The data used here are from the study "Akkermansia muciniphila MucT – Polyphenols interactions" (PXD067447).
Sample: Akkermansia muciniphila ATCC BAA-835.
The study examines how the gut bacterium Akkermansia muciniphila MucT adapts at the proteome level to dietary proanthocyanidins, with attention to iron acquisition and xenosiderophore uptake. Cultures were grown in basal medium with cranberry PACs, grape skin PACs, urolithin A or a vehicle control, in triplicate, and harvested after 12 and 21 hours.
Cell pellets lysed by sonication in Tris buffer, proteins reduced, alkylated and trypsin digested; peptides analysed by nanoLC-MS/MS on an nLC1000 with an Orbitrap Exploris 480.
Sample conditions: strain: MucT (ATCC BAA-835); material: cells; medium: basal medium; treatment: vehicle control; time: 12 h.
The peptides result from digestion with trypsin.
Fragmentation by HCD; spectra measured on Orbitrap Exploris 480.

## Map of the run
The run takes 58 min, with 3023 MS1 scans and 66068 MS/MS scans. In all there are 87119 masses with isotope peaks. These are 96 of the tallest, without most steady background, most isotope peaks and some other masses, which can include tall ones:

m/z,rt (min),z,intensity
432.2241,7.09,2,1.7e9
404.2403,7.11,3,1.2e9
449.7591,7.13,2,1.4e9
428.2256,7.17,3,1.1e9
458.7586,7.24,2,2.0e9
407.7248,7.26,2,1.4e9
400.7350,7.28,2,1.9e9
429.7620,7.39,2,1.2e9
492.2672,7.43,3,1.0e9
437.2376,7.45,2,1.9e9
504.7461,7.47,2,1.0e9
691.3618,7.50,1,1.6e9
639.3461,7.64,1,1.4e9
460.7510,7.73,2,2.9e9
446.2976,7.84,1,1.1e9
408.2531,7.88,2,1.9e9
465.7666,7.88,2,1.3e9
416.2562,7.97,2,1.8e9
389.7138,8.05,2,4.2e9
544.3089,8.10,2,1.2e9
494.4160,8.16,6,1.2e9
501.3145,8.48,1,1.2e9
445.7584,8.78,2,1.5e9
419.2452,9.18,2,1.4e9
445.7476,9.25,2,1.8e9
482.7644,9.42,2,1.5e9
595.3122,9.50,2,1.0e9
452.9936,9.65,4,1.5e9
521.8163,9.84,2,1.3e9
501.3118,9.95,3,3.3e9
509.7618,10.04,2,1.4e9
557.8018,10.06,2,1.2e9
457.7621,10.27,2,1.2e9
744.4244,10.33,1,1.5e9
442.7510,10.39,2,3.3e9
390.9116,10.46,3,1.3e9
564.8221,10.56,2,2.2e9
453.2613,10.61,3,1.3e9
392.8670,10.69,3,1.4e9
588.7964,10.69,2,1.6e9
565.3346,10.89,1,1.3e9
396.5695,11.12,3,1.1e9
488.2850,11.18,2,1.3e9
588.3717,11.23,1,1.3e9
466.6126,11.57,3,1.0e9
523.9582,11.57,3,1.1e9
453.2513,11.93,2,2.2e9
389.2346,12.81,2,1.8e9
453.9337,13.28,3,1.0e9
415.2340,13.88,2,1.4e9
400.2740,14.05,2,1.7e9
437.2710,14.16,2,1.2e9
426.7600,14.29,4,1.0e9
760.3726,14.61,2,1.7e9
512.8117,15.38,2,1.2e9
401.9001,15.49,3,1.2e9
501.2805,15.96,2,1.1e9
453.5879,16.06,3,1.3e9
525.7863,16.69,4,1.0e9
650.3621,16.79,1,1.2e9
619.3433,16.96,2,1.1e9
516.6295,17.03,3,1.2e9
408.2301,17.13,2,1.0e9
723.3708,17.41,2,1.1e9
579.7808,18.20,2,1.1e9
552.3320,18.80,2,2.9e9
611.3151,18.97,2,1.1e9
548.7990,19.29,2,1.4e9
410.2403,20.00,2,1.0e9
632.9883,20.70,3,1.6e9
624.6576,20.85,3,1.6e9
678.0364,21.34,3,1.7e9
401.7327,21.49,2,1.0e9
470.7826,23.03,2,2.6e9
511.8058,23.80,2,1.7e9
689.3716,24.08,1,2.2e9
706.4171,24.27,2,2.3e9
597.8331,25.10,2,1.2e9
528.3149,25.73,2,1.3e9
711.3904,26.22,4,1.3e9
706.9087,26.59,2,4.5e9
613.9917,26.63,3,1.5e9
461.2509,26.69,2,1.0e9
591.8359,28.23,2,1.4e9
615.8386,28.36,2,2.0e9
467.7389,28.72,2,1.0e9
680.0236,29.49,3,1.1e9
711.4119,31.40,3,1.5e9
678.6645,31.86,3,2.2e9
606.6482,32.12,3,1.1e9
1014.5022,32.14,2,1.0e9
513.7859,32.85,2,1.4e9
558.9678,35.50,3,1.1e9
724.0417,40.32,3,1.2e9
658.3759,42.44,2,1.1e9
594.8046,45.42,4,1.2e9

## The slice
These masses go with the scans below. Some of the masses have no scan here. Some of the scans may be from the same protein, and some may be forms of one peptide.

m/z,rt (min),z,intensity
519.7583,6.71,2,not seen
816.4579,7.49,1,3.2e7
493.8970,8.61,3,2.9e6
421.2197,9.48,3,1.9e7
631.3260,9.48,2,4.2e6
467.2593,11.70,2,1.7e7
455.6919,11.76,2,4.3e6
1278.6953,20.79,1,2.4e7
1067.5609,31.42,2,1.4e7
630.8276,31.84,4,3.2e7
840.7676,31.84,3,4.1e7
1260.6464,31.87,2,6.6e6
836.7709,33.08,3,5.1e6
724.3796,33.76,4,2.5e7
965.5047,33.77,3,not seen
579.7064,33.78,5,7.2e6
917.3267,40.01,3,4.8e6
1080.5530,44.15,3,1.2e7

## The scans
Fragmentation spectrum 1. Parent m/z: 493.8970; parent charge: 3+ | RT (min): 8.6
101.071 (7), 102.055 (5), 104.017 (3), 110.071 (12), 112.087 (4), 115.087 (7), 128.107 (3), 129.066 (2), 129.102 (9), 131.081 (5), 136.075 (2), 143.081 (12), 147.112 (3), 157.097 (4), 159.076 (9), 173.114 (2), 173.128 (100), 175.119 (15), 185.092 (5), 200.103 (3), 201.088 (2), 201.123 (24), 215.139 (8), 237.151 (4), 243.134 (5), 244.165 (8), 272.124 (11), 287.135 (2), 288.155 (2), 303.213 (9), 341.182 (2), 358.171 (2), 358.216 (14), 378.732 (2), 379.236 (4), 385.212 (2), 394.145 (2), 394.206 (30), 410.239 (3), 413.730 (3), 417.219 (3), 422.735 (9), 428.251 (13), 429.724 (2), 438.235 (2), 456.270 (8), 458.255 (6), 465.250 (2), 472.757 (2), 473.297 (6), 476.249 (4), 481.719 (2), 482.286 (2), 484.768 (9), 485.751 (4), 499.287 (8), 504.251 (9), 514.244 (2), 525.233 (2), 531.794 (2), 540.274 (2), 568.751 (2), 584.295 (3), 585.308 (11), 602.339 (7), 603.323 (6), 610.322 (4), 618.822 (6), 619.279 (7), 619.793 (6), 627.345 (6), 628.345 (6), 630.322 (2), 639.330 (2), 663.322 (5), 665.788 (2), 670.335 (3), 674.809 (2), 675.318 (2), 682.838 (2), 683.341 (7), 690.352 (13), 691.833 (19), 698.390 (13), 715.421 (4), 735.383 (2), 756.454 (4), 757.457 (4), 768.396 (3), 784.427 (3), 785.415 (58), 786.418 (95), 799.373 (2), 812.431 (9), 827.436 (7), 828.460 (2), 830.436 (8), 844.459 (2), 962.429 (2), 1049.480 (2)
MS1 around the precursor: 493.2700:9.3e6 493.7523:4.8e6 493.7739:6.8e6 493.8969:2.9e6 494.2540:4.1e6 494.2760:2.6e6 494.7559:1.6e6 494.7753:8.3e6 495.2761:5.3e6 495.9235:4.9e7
Assignments: 175.119 = y1+, 303.213 = y2+, 670.335 = y5+, 799.373 = y6+, 962.429 = y7+, 481.719 = y7++, 1049.480 = y8+, 525.233 = y8++, 568.751 = y9++, 619.279 = y10++, 243.134 = b2+, 215.139 = a2+, 102.055 = immonium E, 110.071 = immonium H, 112.087 = immonium R-NH3, 136.075 = immonium Y
Top hit: LETSSYEHDDKR
Match confidence: fairly confident
Further peaks fit a co-eluting peptide: TVSAQAPSPK, charge 2, m/z 493.27; its peaks: 147.112 = y1+, 201.123 = b2+, 244.165 = y2+, 288.155 = b3+, 428.251 = y4+, 499.287 = y5+, 627.345 = y6+, 785.415 = y8+

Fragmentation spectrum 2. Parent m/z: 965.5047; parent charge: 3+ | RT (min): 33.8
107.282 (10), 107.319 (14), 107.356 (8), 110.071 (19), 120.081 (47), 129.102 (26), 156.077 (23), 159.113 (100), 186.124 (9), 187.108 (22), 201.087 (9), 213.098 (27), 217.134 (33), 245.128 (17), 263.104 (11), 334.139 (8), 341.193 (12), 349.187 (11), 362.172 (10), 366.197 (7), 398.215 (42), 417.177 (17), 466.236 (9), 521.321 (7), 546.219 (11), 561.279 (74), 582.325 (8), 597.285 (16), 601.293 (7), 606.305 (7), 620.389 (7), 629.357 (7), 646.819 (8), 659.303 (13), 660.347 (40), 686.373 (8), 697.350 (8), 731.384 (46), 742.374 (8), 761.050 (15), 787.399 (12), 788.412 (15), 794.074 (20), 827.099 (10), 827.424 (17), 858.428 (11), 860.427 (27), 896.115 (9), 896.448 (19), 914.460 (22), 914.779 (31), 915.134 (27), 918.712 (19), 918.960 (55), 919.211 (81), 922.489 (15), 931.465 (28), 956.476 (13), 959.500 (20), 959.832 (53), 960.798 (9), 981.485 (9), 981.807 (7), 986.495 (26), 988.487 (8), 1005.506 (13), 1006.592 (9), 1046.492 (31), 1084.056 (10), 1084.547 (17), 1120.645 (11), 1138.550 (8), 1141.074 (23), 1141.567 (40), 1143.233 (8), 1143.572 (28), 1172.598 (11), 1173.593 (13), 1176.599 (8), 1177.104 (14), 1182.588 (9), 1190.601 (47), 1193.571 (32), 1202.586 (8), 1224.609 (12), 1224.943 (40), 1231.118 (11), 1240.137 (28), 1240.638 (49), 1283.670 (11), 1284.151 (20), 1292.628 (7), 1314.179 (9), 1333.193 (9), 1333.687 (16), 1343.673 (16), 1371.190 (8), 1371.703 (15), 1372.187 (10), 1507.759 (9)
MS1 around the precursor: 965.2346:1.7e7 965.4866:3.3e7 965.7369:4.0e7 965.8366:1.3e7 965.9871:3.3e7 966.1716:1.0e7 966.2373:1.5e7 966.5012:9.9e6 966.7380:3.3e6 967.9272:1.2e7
Assignments: 521.321 = y4+, 620.389 = y5+, 1006.592 = y9+, 1120.645 = y10+, 629.357 = y11++, 686.373 = y13++, 788.412 = y15++, 922.489 = y26+++, 601.293 = b5+, 1172.598 = b11+, 959.500 = prec-H2O+++, 959.832 = prec-NH3+++, 110.071 = immonium H, 120.081 = immonium F, 1173.593 = b11+ iso1
Top hit: ETRVDAVLSNSFGFGGHNSSVIVKRFA
Match confidence: fairly confident
Further peaks fit a co-eluting peptide: SVPFGDELKAQPQGGGVTLREADGGVVFDAEAVYGKGH, charge 4, m/z 965.24; its peaks: 156.077 = y1+, 187.108 = b2+, 213.098 = y2+, 341.193 = y3+, 398.215 = y4+, 561.279 = y5+, 660.347 = y6+, 731.384 = y7+, 860.427 = y8+, 931.465 = y9+, 1046.492 = y10+, 1292.628 = y12+

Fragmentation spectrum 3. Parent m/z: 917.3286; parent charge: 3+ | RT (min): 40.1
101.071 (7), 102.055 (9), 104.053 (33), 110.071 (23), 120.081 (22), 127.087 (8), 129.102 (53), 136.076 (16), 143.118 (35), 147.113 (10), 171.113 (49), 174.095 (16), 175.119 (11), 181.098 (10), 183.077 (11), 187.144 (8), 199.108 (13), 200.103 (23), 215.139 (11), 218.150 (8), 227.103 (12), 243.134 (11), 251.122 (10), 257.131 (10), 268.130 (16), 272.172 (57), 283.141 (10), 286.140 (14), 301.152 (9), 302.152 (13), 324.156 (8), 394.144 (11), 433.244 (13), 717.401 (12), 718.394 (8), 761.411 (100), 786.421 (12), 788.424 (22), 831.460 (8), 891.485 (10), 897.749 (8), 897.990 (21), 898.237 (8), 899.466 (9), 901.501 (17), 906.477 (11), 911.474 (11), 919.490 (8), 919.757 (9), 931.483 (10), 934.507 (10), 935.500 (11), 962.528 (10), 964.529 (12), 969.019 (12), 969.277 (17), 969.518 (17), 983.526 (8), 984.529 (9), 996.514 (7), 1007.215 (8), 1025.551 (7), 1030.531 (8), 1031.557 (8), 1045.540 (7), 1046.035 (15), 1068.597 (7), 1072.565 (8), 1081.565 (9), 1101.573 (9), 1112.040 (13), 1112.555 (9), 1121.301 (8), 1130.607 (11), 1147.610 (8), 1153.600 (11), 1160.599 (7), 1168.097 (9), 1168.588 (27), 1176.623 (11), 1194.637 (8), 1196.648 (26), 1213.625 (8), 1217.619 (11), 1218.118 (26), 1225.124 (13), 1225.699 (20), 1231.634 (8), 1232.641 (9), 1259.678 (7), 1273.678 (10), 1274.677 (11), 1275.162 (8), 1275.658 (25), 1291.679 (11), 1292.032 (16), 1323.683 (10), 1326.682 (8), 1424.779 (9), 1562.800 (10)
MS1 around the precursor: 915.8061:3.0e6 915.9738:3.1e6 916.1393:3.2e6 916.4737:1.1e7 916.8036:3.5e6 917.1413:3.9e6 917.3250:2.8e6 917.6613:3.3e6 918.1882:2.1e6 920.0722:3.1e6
Assignments: nothing assigned
Top hit: no confident match

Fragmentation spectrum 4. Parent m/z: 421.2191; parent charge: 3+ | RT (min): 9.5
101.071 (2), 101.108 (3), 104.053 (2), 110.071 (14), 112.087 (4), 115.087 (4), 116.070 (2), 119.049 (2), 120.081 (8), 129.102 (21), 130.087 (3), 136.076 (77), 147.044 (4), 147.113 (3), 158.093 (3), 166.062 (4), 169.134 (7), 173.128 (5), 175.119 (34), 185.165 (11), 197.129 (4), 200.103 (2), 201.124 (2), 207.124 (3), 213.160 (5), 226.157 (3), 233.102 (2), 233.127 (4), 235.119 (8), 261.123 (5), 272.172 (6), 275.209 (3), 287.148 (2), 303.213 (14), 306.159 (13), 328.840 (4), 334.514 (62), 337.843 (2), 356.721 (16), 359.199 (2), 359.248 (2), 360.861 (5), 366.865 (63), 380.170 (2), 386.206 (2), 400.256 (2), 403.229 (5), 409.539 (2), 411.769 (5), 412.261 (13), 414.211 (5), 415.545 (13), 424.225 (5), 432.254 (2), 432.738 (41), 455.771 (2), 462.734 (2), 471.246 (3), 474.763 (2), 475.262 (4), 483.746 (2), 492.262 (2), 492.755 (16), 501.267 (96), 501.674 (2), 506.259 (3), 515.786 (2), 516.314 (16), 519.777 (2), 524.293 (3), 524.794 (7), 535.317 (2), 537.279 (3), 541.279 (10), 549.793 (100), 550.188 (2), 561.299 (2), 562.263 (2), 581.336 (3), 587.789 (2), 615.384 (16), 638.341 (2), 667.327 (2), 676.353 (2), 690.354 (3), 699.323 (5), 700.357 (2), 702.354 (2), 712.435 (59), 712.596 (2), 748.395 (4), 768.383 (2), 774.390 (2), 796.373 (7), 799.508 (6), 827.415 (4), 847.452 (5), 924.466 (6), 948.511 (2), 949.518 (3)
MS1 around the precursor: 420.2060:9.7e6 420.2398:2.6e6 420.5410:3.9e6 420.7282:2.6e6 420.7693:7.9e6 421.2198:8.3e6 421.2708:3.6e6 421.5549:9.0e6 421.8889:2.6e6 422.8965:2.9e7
Assignments: 175.119 = y1+, 303.213 = y2+, 432.254 = y3+, 561.299 = y4+, 432.738 = y6++, 501.267 = y7++, 334.514 = y7+++, 549.793 = y8++, 366.865 = y8+++, 261.123 = b2+, 158.093 = y1-NH3+, 424.225 = y6-NH3++, 492.262 = y7-H2O++, 492.755 = y7-NH3++, 541.279 = y8-NH3++, 380.170 = b3-H2O+, 233.127 = a2+, 415.545 = prec-NH3+++, 207.124 = internal PH-CO, 235.119 = internal PH, 562.263 = internal FREE, 667.327 = internal PHFRE, 796.373 = internal PHFREE, 101.108 = immonium K, 110.071 = immonium H, 112.087 = immonium R-NH3, 120.081 = immonium F, 136.076 = immonium Y
Top hit: YPHFREEKR
Match confidence: confident
Further peaks fit a co-eluting peptide: KPVLVER, charge 2, m/z 420.77; its peaks: 226.157 = b2+, 403.229 = y3+, 516.314 = y4+, 615.384 = y5+, 712.435 = y6+

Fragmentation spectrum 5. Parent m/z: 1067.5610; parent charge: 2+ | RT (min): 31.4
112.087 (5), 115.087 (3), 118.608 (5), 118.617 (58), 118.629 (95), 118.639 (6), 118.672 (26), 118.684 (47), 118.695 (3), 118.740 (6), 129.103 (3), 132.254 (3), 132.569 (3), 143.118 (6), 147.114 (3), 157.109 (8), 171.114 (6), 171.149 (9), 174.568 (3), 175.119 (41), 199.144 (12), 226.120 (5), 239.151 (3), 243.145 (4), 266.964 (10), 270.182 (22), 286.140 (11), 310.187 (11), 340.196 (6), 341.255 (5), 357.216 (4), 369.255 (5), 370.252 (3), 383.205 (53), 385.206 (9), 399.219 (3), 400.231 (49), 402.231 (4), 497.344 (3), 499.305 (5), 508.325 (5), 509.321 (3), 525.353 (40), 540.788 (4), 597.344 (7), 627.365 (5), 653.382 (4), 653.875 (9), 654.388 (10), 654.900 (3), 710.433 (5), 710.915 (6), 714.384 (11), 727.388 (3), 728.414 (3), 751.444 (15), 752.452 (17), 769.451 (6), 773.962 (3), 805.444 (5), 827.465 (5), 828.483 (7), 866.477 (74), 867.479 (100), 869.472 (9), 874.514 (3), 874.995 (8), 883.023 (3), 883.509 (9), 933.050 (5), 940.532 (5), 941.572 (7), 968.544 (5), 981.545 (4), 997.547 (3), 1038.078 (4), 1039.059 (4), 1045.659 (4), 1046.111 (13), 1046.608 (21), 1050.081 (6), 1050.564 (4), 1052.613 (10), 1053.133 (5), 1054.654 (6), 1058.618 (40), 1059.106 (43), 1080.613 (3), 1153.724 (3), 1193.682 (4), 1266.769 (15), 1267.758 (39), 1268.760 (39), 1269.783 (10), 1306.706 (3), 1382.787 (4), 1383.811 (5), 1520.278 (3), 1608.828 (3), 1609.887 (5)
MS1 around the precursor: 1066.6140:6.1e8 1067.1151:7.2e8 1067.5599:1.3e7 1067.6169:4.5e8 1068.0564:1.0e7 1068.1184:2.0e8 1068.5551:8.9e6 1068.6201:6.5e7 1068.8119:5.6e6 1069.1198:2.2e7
Assignments: 147.114 = y1+, 883.509 = y8+, 940.532 = y9+, 997.547 = y10+, 286.140 = b3+, 385.206 = b4+, 129.103 = y1-H2O+, 341.255 = y3-H2O+, 866.477 = y8-NH3+, 357.216 = a4+
Top hit: VDAVLSNSFGFGGHNSSVIVK
Match confidence: tentative
Other possibilities: IVPSGHSVQDDPASAVELRR at M+1, doubtful
More than one peptide fits the precursor and some of the fragments.

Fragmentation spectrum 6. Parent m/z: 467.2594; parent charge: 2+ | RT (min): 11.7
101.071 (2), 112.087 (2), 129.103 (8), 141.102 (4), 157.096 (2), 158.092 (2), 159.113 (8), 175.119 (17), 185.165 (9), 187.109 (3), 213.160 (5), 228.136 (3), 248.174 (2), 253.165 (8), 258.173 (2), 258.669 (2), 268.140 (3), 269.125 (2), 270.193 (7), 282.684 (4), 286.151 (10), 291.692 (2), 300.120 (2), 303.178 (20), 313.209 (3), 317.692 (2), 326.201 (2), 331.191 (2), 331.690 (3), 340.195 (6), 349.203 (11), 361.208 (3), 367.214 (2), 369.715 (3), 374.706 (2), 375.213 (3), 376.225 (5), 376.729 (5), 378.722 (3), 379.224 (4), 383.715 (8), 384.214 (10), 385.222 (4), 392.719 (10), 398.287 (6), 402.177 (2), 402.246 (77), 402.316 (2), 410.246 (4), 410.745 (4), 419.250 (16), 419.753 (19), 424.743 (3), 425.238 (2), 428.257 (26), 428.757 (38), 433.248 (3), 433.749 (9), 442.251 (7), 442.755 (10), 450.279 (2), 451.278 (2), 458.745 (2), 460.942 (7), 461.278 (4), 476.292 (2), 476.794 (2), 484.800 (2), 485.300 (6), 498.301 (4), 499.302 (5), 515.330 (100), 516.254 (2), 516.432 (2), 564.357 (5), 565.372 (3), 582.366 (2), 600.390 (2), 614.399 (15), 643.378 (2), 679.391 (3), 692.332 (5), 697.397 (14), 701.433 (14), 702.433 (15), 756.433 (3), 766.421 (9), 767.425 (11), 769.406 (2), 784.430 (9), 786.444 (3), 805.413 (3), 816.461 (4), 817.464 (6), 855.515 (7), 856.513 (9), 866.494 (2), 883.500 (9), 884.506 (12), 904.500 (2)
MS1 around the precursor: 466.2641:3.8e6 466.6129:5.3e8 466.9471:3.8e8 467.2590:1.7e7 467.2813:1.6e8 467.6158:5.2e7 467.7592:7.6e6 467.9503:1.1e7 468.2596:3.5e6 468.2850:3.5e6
Assignments: nothing assigned
Top hit: unknown
Some peaks fit a peptide that may have been co-isolated: LRKPSDSVIVQR, charge 3, m/z 466.61; its peaks: 175.119 = y1+, 270.193 = b2+, 303.178 = y2+, 398.287 = b3+, 402.246 = y3+, 515.330 = y4+, 614.399 = y5+, 697.397 = b6+, 701.433 = y6+, 784.430 = b7+, 816.461 = y7+, 883.500 = b8+

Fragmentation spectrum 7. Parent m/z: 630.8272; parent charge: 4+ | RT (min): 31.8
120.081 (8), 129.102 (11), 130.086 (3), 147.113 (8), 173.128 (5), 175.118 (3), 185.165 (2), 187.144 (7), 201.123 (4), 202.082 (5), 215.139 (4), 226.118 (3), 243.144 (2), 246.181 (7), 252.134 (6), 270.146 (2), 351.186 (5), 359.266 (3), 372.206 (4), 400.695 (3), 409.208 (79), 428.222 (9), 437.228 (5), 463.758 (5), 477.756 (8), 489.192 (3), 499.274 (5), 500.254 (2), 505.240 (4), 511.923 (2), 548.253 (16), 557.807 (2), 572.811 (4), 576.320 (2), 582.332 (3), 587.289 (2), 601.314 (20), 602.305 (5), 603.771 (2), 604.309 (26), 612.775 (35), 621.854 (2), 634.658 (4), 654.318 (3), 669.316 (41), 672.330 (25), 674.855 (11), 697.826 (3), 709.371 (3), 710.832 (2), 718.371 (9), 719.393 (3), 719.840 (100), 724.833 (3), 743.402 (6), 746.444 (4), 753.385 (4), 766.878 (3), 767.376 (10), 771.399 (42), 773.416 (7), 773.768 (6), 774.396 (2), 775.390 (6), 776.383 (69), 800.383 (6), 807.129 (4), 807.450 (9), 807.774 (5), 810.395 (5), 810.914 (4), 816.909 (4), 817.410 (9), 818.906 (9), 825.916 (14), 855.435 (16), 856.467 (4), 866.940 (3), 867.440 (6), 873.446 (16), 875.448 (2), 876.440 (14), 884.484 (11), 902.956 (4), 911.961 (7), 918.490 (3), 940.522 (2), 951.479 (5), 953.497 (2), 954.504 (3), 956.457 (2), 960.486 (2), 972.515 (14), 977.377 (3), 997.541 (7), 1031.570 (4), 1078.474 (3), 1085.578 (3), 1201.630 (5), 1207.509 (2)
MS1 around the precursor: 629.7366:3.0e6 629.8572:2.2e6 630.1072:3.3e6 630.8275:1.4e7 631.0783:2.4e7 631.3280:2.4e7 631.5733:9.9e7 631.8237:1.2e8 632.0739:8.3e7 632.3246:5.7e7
Compared with scan 2, the neutral mass is about 374.21 Da lighter. Moved by the same mass, divided by the ion's charge: scan 2's y4+ to 147.113 (y1+ here), y5+ to 246.181 (y2+ here), y10+ to 746.444 (y7+ here), y13++ to 499.274 (y10++ here), y15++ to 601.314 (y12++ here).
Assignments: 147.113 = y1+, 246.181 = y2+, 359.266 = y3+, 746.444 = y7+, 940.522 = y9+, 997.541 = y10+, 499.274 = y10++, 572.811 = y11++, 1201.630 = y12+, 601.314 = y12++, 674.855 = y13++, 718.371 = y14++, 775.390 = y15++, 818.906 = y16++, 875.448 = y17++, 672.330 = b6+, 771.399 = b7+, 884.484 = b8+, 129.102 = y1-H2O+, 130.086 = y1-NH3+, 709.371 = y14-H2O++, 766.878 = y15-NH3++, 866.940 = y17-NH3++, 654.318 = b6-H2O+, 753.385 = b7-H2O+, 953.497 = b9-H2O+, 810.395 = b16-H2O++, 743.402 = a7+, 120.081 = immonium F
Top hit: ETRVDAVLSNSFGFGGHNSSVIVK
Match confidence: confident

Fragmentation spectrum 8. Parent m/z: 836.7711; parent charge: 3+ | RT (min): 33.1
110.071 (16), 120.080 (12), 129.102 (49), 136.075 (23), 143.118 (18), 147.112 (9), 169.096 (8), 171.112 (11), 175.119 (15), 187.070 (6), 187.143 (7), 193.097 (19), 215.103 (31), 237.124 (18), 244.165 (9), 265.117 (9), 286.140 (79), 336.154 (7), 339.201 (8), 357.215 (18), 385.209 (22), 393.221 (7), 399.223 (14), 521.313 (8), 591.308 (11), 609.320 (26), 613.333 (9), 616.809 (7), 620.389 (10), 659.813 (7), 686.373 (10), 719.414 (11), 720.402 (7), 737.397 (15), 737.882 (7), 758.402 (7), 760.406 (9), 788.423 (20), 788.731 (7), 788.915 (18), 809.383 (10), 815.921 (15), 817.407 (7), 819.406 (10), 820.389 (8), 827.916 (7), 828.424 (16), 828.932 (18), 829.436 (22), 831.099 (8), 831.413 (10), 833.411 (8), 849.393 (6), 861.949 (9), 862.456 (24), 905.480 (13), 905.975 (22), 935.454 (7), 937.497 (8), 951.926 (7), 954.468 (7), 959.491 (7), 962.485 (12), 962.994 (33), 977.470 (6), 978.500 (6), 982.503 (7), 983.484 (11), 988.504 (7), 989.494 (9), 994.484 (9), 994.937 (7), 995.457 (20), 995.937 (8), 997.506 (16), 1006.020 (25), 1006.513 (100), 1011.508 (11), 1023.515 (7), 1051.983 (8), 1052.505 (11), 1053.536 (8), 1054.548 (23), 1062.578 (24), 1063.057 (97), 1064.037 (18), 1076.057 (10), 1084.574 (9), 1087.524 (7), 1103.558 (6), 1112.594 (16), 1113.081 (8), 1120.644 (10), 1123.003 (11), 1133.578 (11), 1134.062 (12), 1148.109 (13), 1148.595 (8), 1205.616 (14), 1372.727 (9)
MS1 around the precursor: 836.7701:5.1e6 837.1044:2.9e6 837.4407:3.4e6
Relative to scan 2, the neutral mass is about 386.20 Da lighter. Recurring here: that scan's y4+, y5+, y10+, y13++ and y15++.
Assignments: 237.124 = y2+, 393.221 = y3+, 521.313 = y4+, 620.389 = y5+, 1120.644 = y10+, 686.373 = y13++, 788.423 = y15++, 861.949 = y16++, 905.480 = y17++, 962.485 = y18++, 1006.020 = y19++, 215.103 = b2+, 286.140 = b3+, 385.209 = b4+, 994.484 = b20++, 997.506 = y19-NH3++, 1053.536 = y20-H2O++, 1103.558 = y21-NH3++, 357.215 = a4+, 831.099 = prec-NH3+++, 399.223 = internal DAVL, 110.071 = immonium H, 120.080 = immonium F, 905.975 = y17++ iso1
Top hit: VDAVLSNSFGFGGHNSSVIVKRFA
Match confidence: confident

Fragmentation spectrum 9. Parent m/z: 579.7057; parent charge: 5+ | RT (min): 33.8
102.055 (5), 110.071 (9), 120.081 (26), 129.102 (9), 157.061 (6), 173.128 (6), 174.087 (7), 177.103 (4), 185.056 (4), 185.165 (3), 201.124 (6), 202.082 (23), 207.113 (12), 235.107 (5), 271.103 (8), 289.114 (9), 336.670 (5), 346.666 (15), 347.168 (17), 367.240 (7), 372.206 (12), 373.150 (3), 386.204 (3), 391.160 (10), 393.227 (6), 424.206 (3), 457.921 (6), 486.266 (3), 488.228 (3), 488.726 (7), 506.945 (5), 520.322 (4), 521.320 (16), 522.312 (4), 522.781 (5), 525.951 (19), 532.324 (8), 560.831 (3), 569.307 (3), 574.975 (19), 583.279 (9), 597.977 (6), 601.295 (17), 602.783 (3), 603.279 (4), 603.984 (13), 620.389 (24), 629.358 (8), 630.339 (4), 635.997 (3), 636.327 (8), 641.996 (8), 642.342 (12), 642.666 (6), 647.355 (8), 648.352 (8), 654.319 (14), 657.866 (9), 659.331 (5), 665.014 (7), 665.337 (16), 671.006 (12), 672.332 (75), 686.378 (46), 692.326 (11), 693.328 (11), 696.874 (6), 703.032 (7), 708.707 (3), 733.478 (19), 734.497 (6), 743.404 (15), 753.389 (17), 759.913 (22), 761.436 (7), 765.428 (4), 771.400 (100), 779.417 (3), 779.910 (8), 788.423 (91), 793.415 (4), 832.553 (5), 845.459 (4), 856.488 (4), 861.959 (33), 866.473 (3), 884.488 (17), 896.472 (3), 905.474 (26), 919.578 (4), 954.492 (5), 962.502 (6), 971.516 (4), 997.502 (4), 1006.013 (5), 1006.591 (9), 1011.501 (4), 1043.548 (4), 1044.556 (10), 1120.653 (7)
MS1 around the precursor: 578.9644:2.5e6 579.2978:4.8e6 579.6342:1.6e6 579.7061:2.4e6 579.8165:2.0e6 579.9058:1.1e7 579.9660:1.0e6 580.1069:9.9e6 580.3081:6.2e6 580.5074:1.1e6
The same neutral mass as scan 2, at another charge and at about the same time. Shared peaks include that scan's b5+, y4+, y5+, y10+, y11++, y13++ and y15++.
Assignments: 393.227 = y3+, 521.320 = y4+, 620.389 = y5+, 733.478 = y6+, 367.240 = y6++, 919.578 = y8+, 1120.653 = y10+, 560.831 = y10++, 629.358 = y11++, 657.866 = y12++, 686.378 = y13++, 457.921 = y13+++, 759.913 = y14++, 506.945 = y14+++, 788.423 = y15++, 525.951 = y15+++, 861.959 = y16++, 574.975 = y16+++, 905.474 = y17++, 603.984 = y17+++, 962.502 = y18++, 641.996 = y18+++, 1006.013 = y19++, 671.006 = y19+++, 708.707 = y20+++, 486.266 = b4+, 601.295 = b5+, 672.332 = b6+, 336.670 = b6++, 771.400 = b7+, 386.204 = b7++, 884.488 = b8+, 971.516 = b9+, 779.417 = y15-H2O++, 779.910 = y15-NH3++, 896.472 = y17-H2O++, 997.502 = y19-NH3++, 583.279 = b5-H2O+, 654.319 = b6-H2O+, 753.389 = b7-H2O+, 866.473 = b8-H2O+, 954.492 = b9-NH3+, 102.055 = a1+, 743.404 = a7+, 856.488 = a8+, 173.128 = internal LS-CO, 174.087 = internal SN-CO, 201.124 = internal LS, 202.082 = internal SN, 207.113 = internal SF-CO, 235.107 = internal SF, 271.103 = internal SNS-H2O, 289.114 = internal SNS, 110.071 = immonium H, 120.081 = immonium F
Top hit: ETRVDAVLSNSFGFGGHNSSVIVKRFA
Match confidence: confident
Further peaks fit a co-eluting peptide: HRWPDPGELDFLPR, charge 3, m/z 578.96; its peaks: 532.324 = y4+, 647.355 = y5+, 692.326 = b5+, 1043.548 = y9+

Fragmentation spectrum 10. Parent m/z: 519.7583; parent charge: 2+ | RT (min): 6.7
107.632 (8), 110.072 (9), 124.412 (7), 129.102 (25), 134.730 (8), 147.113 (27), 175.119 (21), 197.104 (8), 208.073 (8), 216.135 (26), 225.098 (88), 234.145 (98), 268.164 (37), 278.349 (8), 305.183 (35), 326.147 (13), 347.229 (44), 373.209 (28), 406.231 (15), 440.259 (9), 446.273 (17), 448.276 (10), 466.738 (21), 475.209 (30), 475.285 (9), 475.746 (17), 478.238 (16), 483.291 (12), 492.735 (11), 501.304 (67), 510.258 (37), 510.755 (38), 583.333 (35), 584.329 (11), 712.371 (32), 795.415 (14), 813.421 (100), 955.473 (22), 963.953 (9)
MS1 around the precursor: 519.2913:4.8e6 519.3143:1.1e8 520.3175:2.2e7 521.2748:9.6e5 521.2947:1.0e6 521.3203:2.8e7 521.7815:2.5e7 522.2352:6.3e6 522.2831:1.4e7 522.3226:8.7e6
Assignments: nothing assigned
Top hit: no confident match

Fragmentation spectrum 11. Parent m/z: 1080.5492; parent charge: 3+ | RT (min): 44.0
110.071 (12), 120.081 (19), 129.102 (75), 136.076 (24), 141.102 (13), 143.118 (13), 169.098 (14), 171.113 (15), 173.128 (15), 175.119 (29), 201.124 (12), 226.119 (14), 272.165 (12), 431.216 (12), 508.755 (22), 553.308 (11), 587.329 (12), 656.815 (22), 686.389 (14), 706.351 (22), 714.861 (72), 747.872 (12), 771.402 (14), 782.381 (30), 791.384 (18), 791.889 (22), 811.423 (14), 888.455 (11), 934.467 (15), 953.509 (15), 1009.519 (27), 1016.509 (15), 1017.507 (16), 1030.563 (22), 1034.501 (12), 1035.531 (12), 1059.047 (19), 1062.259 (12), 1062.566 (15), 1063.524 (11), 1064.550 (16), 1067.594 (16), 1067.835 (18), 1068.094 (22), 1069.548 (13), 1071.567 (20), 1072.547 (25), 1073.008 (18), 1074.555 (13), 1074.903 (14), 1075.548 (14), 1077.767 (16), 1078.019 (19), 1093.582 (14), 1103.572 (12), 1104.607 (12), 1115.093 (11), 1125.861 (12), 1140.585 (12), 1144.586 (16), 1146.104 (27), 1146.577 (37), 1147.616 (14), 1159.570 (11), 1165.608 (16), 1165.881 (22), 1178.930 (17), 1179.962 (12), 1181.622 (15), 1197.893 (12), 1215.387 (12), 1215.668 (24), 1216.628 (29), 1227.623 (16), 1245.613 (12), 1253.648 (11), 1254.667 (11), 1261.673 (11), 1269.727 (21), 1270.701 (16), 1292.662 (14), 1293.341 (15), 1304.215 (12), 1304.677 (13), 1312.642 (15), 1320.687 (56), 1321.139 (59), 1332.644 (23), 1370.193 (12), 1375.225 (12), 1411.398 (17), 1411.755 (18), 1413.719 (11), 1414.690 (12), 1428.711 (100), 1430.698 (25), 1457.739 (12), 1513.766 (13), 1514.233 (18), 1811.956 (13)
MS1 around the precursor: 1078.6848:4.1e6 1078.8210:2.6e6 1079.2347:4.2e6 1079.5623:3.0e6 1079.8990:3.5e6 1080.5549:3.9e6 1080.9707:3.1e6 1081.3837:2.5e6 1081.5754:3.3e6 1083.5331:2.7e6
Assignments: nothing assigned
Top hit: not identified

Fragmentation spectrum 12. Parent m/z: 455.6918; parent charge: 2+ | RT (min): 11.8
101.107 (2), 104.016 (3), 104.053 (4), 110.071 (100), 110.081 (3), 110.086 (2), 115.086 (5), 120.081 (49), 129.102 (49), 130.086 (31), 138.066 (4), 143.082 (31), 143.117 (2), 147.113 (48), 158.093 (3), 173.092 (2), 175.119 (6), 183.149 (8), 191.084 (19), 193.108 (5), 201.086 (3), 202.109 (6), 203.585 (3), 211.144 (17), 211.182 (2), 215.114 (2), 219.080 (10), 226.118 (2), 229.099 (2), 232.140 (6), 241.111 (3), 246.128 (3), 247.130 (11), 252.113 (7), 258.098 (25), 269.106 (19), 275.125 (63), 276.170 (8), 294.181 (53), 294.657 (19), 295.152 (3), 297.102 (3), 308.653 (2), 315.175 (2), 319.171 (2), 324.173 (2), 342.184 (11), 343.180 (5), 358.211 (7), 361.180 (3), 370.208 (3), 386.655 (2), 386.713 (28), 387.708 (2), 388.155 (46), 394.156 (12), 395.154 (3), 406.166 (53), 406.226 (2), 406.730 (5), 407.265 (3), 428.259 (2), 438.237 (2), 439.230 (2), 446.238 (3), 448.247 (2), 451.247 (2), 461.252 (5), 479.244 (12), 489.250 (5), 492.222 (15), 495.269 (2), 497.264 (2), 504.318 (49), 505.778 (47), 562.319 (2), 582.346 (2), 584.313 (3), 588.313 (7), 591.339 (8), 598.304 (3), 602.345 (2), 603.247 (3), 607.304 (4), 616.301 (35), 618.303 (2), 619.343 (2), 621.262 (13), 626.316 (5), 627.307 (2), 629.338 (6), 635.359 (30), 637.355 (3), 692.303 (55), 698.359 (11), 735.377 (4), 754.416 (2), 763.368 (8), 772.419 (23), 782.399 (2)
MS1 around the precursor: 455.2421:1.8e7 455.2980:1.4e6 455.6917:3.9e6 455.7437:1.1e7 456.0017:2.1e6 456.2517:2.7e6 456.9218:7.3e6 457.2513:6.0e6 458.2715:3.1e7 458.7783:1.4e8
Assignments: 175.119 = y1+, 232.140 = y2+, 361.180 = y3+, 492.222 = y4+, 621.262 = y5+, 692.303 = y6+, 219.080 = b2+, 158.093 = y1-NH3+, 215.114 = y2-NH3+, 191.084 = a2+, 104.053 = immonium M
Top hit: SMAEMEGR
Match confidence: fairly confident
Further peaks fit a co-eluting peptide: HHMPIFK, charge 2, m/z 455.24; its peaks: 147.113 = y1+, 275.125 = b2+, 294.181 = y2+, 406.166 = b3+, 407.265 = y3+, 504.318 = y4+, 616.301 = b5+, 635.359 = y5+, 763.368 = b6+, 772.419 = y6+

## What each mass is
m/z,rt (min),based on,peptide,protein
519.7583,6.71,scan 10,unassigned,-
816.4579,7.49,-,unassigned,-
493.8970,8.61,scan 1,LETSSYEHDDKR,Glycosyl transferase family 11 (B2UQN9)
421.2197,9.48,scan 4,YPHFREEKR,Glycosyl transferase family 11 (B2UQN9)
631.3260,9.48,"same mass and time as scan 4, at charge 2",YPHFREEKR,Glycosyl transferase family 11 (B2UQN9)
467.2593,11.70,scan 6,unassigned,-
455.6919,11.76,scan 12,SMAEMEGR,Glycosyl transferase family 11 (B2UQN9)
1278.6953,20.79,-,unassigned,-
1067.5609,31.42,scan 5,VDAVLSNSFGFGGHNSSVIVK (uncertain),"3-oxoacyl-[acyl-carrier-protein] synthase 2 (B2UKM8), if the peptide is right"
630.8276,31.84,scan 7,ETRVDAVLSNSFGFGGHNSSVIVK,3-oxoacyl-[acyl-carrier-protein] synthase 2 (B2UKM8)
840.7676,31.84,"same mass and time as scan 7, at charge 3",ETRVDAVLSNSFGFGGHNSSVIVK,3-oxoacyl-[acyl-carrier-protein] synthase 2 (B2UKM8)
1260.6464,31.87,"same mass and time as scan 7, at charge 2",ETRVDAVLSNSFGFGGHNSSVIVK,3-oxoacyl-[acyl-carrier-protein] synthase 2 (B2UKM8)
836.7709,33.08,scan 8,VDAVLSNSFGFGGHNSSVIVKRFA,3-oxoacyl-[acyl-carrier-protein] synthase 2 (B2UKM8)
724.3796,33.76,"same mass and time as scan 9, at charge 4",ETRVDAVLSNSFGFGGHNSSVIVKRFA,3-oxoacyl-[acyl-carrier-protein] synthase 2 (B2UKM8)
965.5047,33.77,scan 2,ETRVDAVLSNSFGFGGHNSSVIVKRFA,3-oxoacyl-[acyl-carrier-protein] synthase 2 (B2UKM8)
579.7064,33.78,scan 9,ETRVDAVLSNSFGFGGHNSSVIVKRFA,3-oxoacyl-[acyl-carrier-protein] synthase 2 (B2UKM8)
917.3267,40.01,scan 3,unassigned,-
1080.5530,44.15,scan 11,unassigned,-

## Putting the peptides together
- Scans 1, 4 and 12: 3 peptides of Glycosyl transferase family 11 (Amuc_0942, B2UQN9). These scans cover residues 29-40, 80-88 and 175-182 of its 290 residues.
- Scans 2, 7, 8 and 9: 3 peptides of 3-oxoacyl-[acyl-carrier-protein] synthase 2 (Amuc_1327, B2UKM8). These scans cover residues 389-415 of its 415 residues. Scan 5 may belong here too.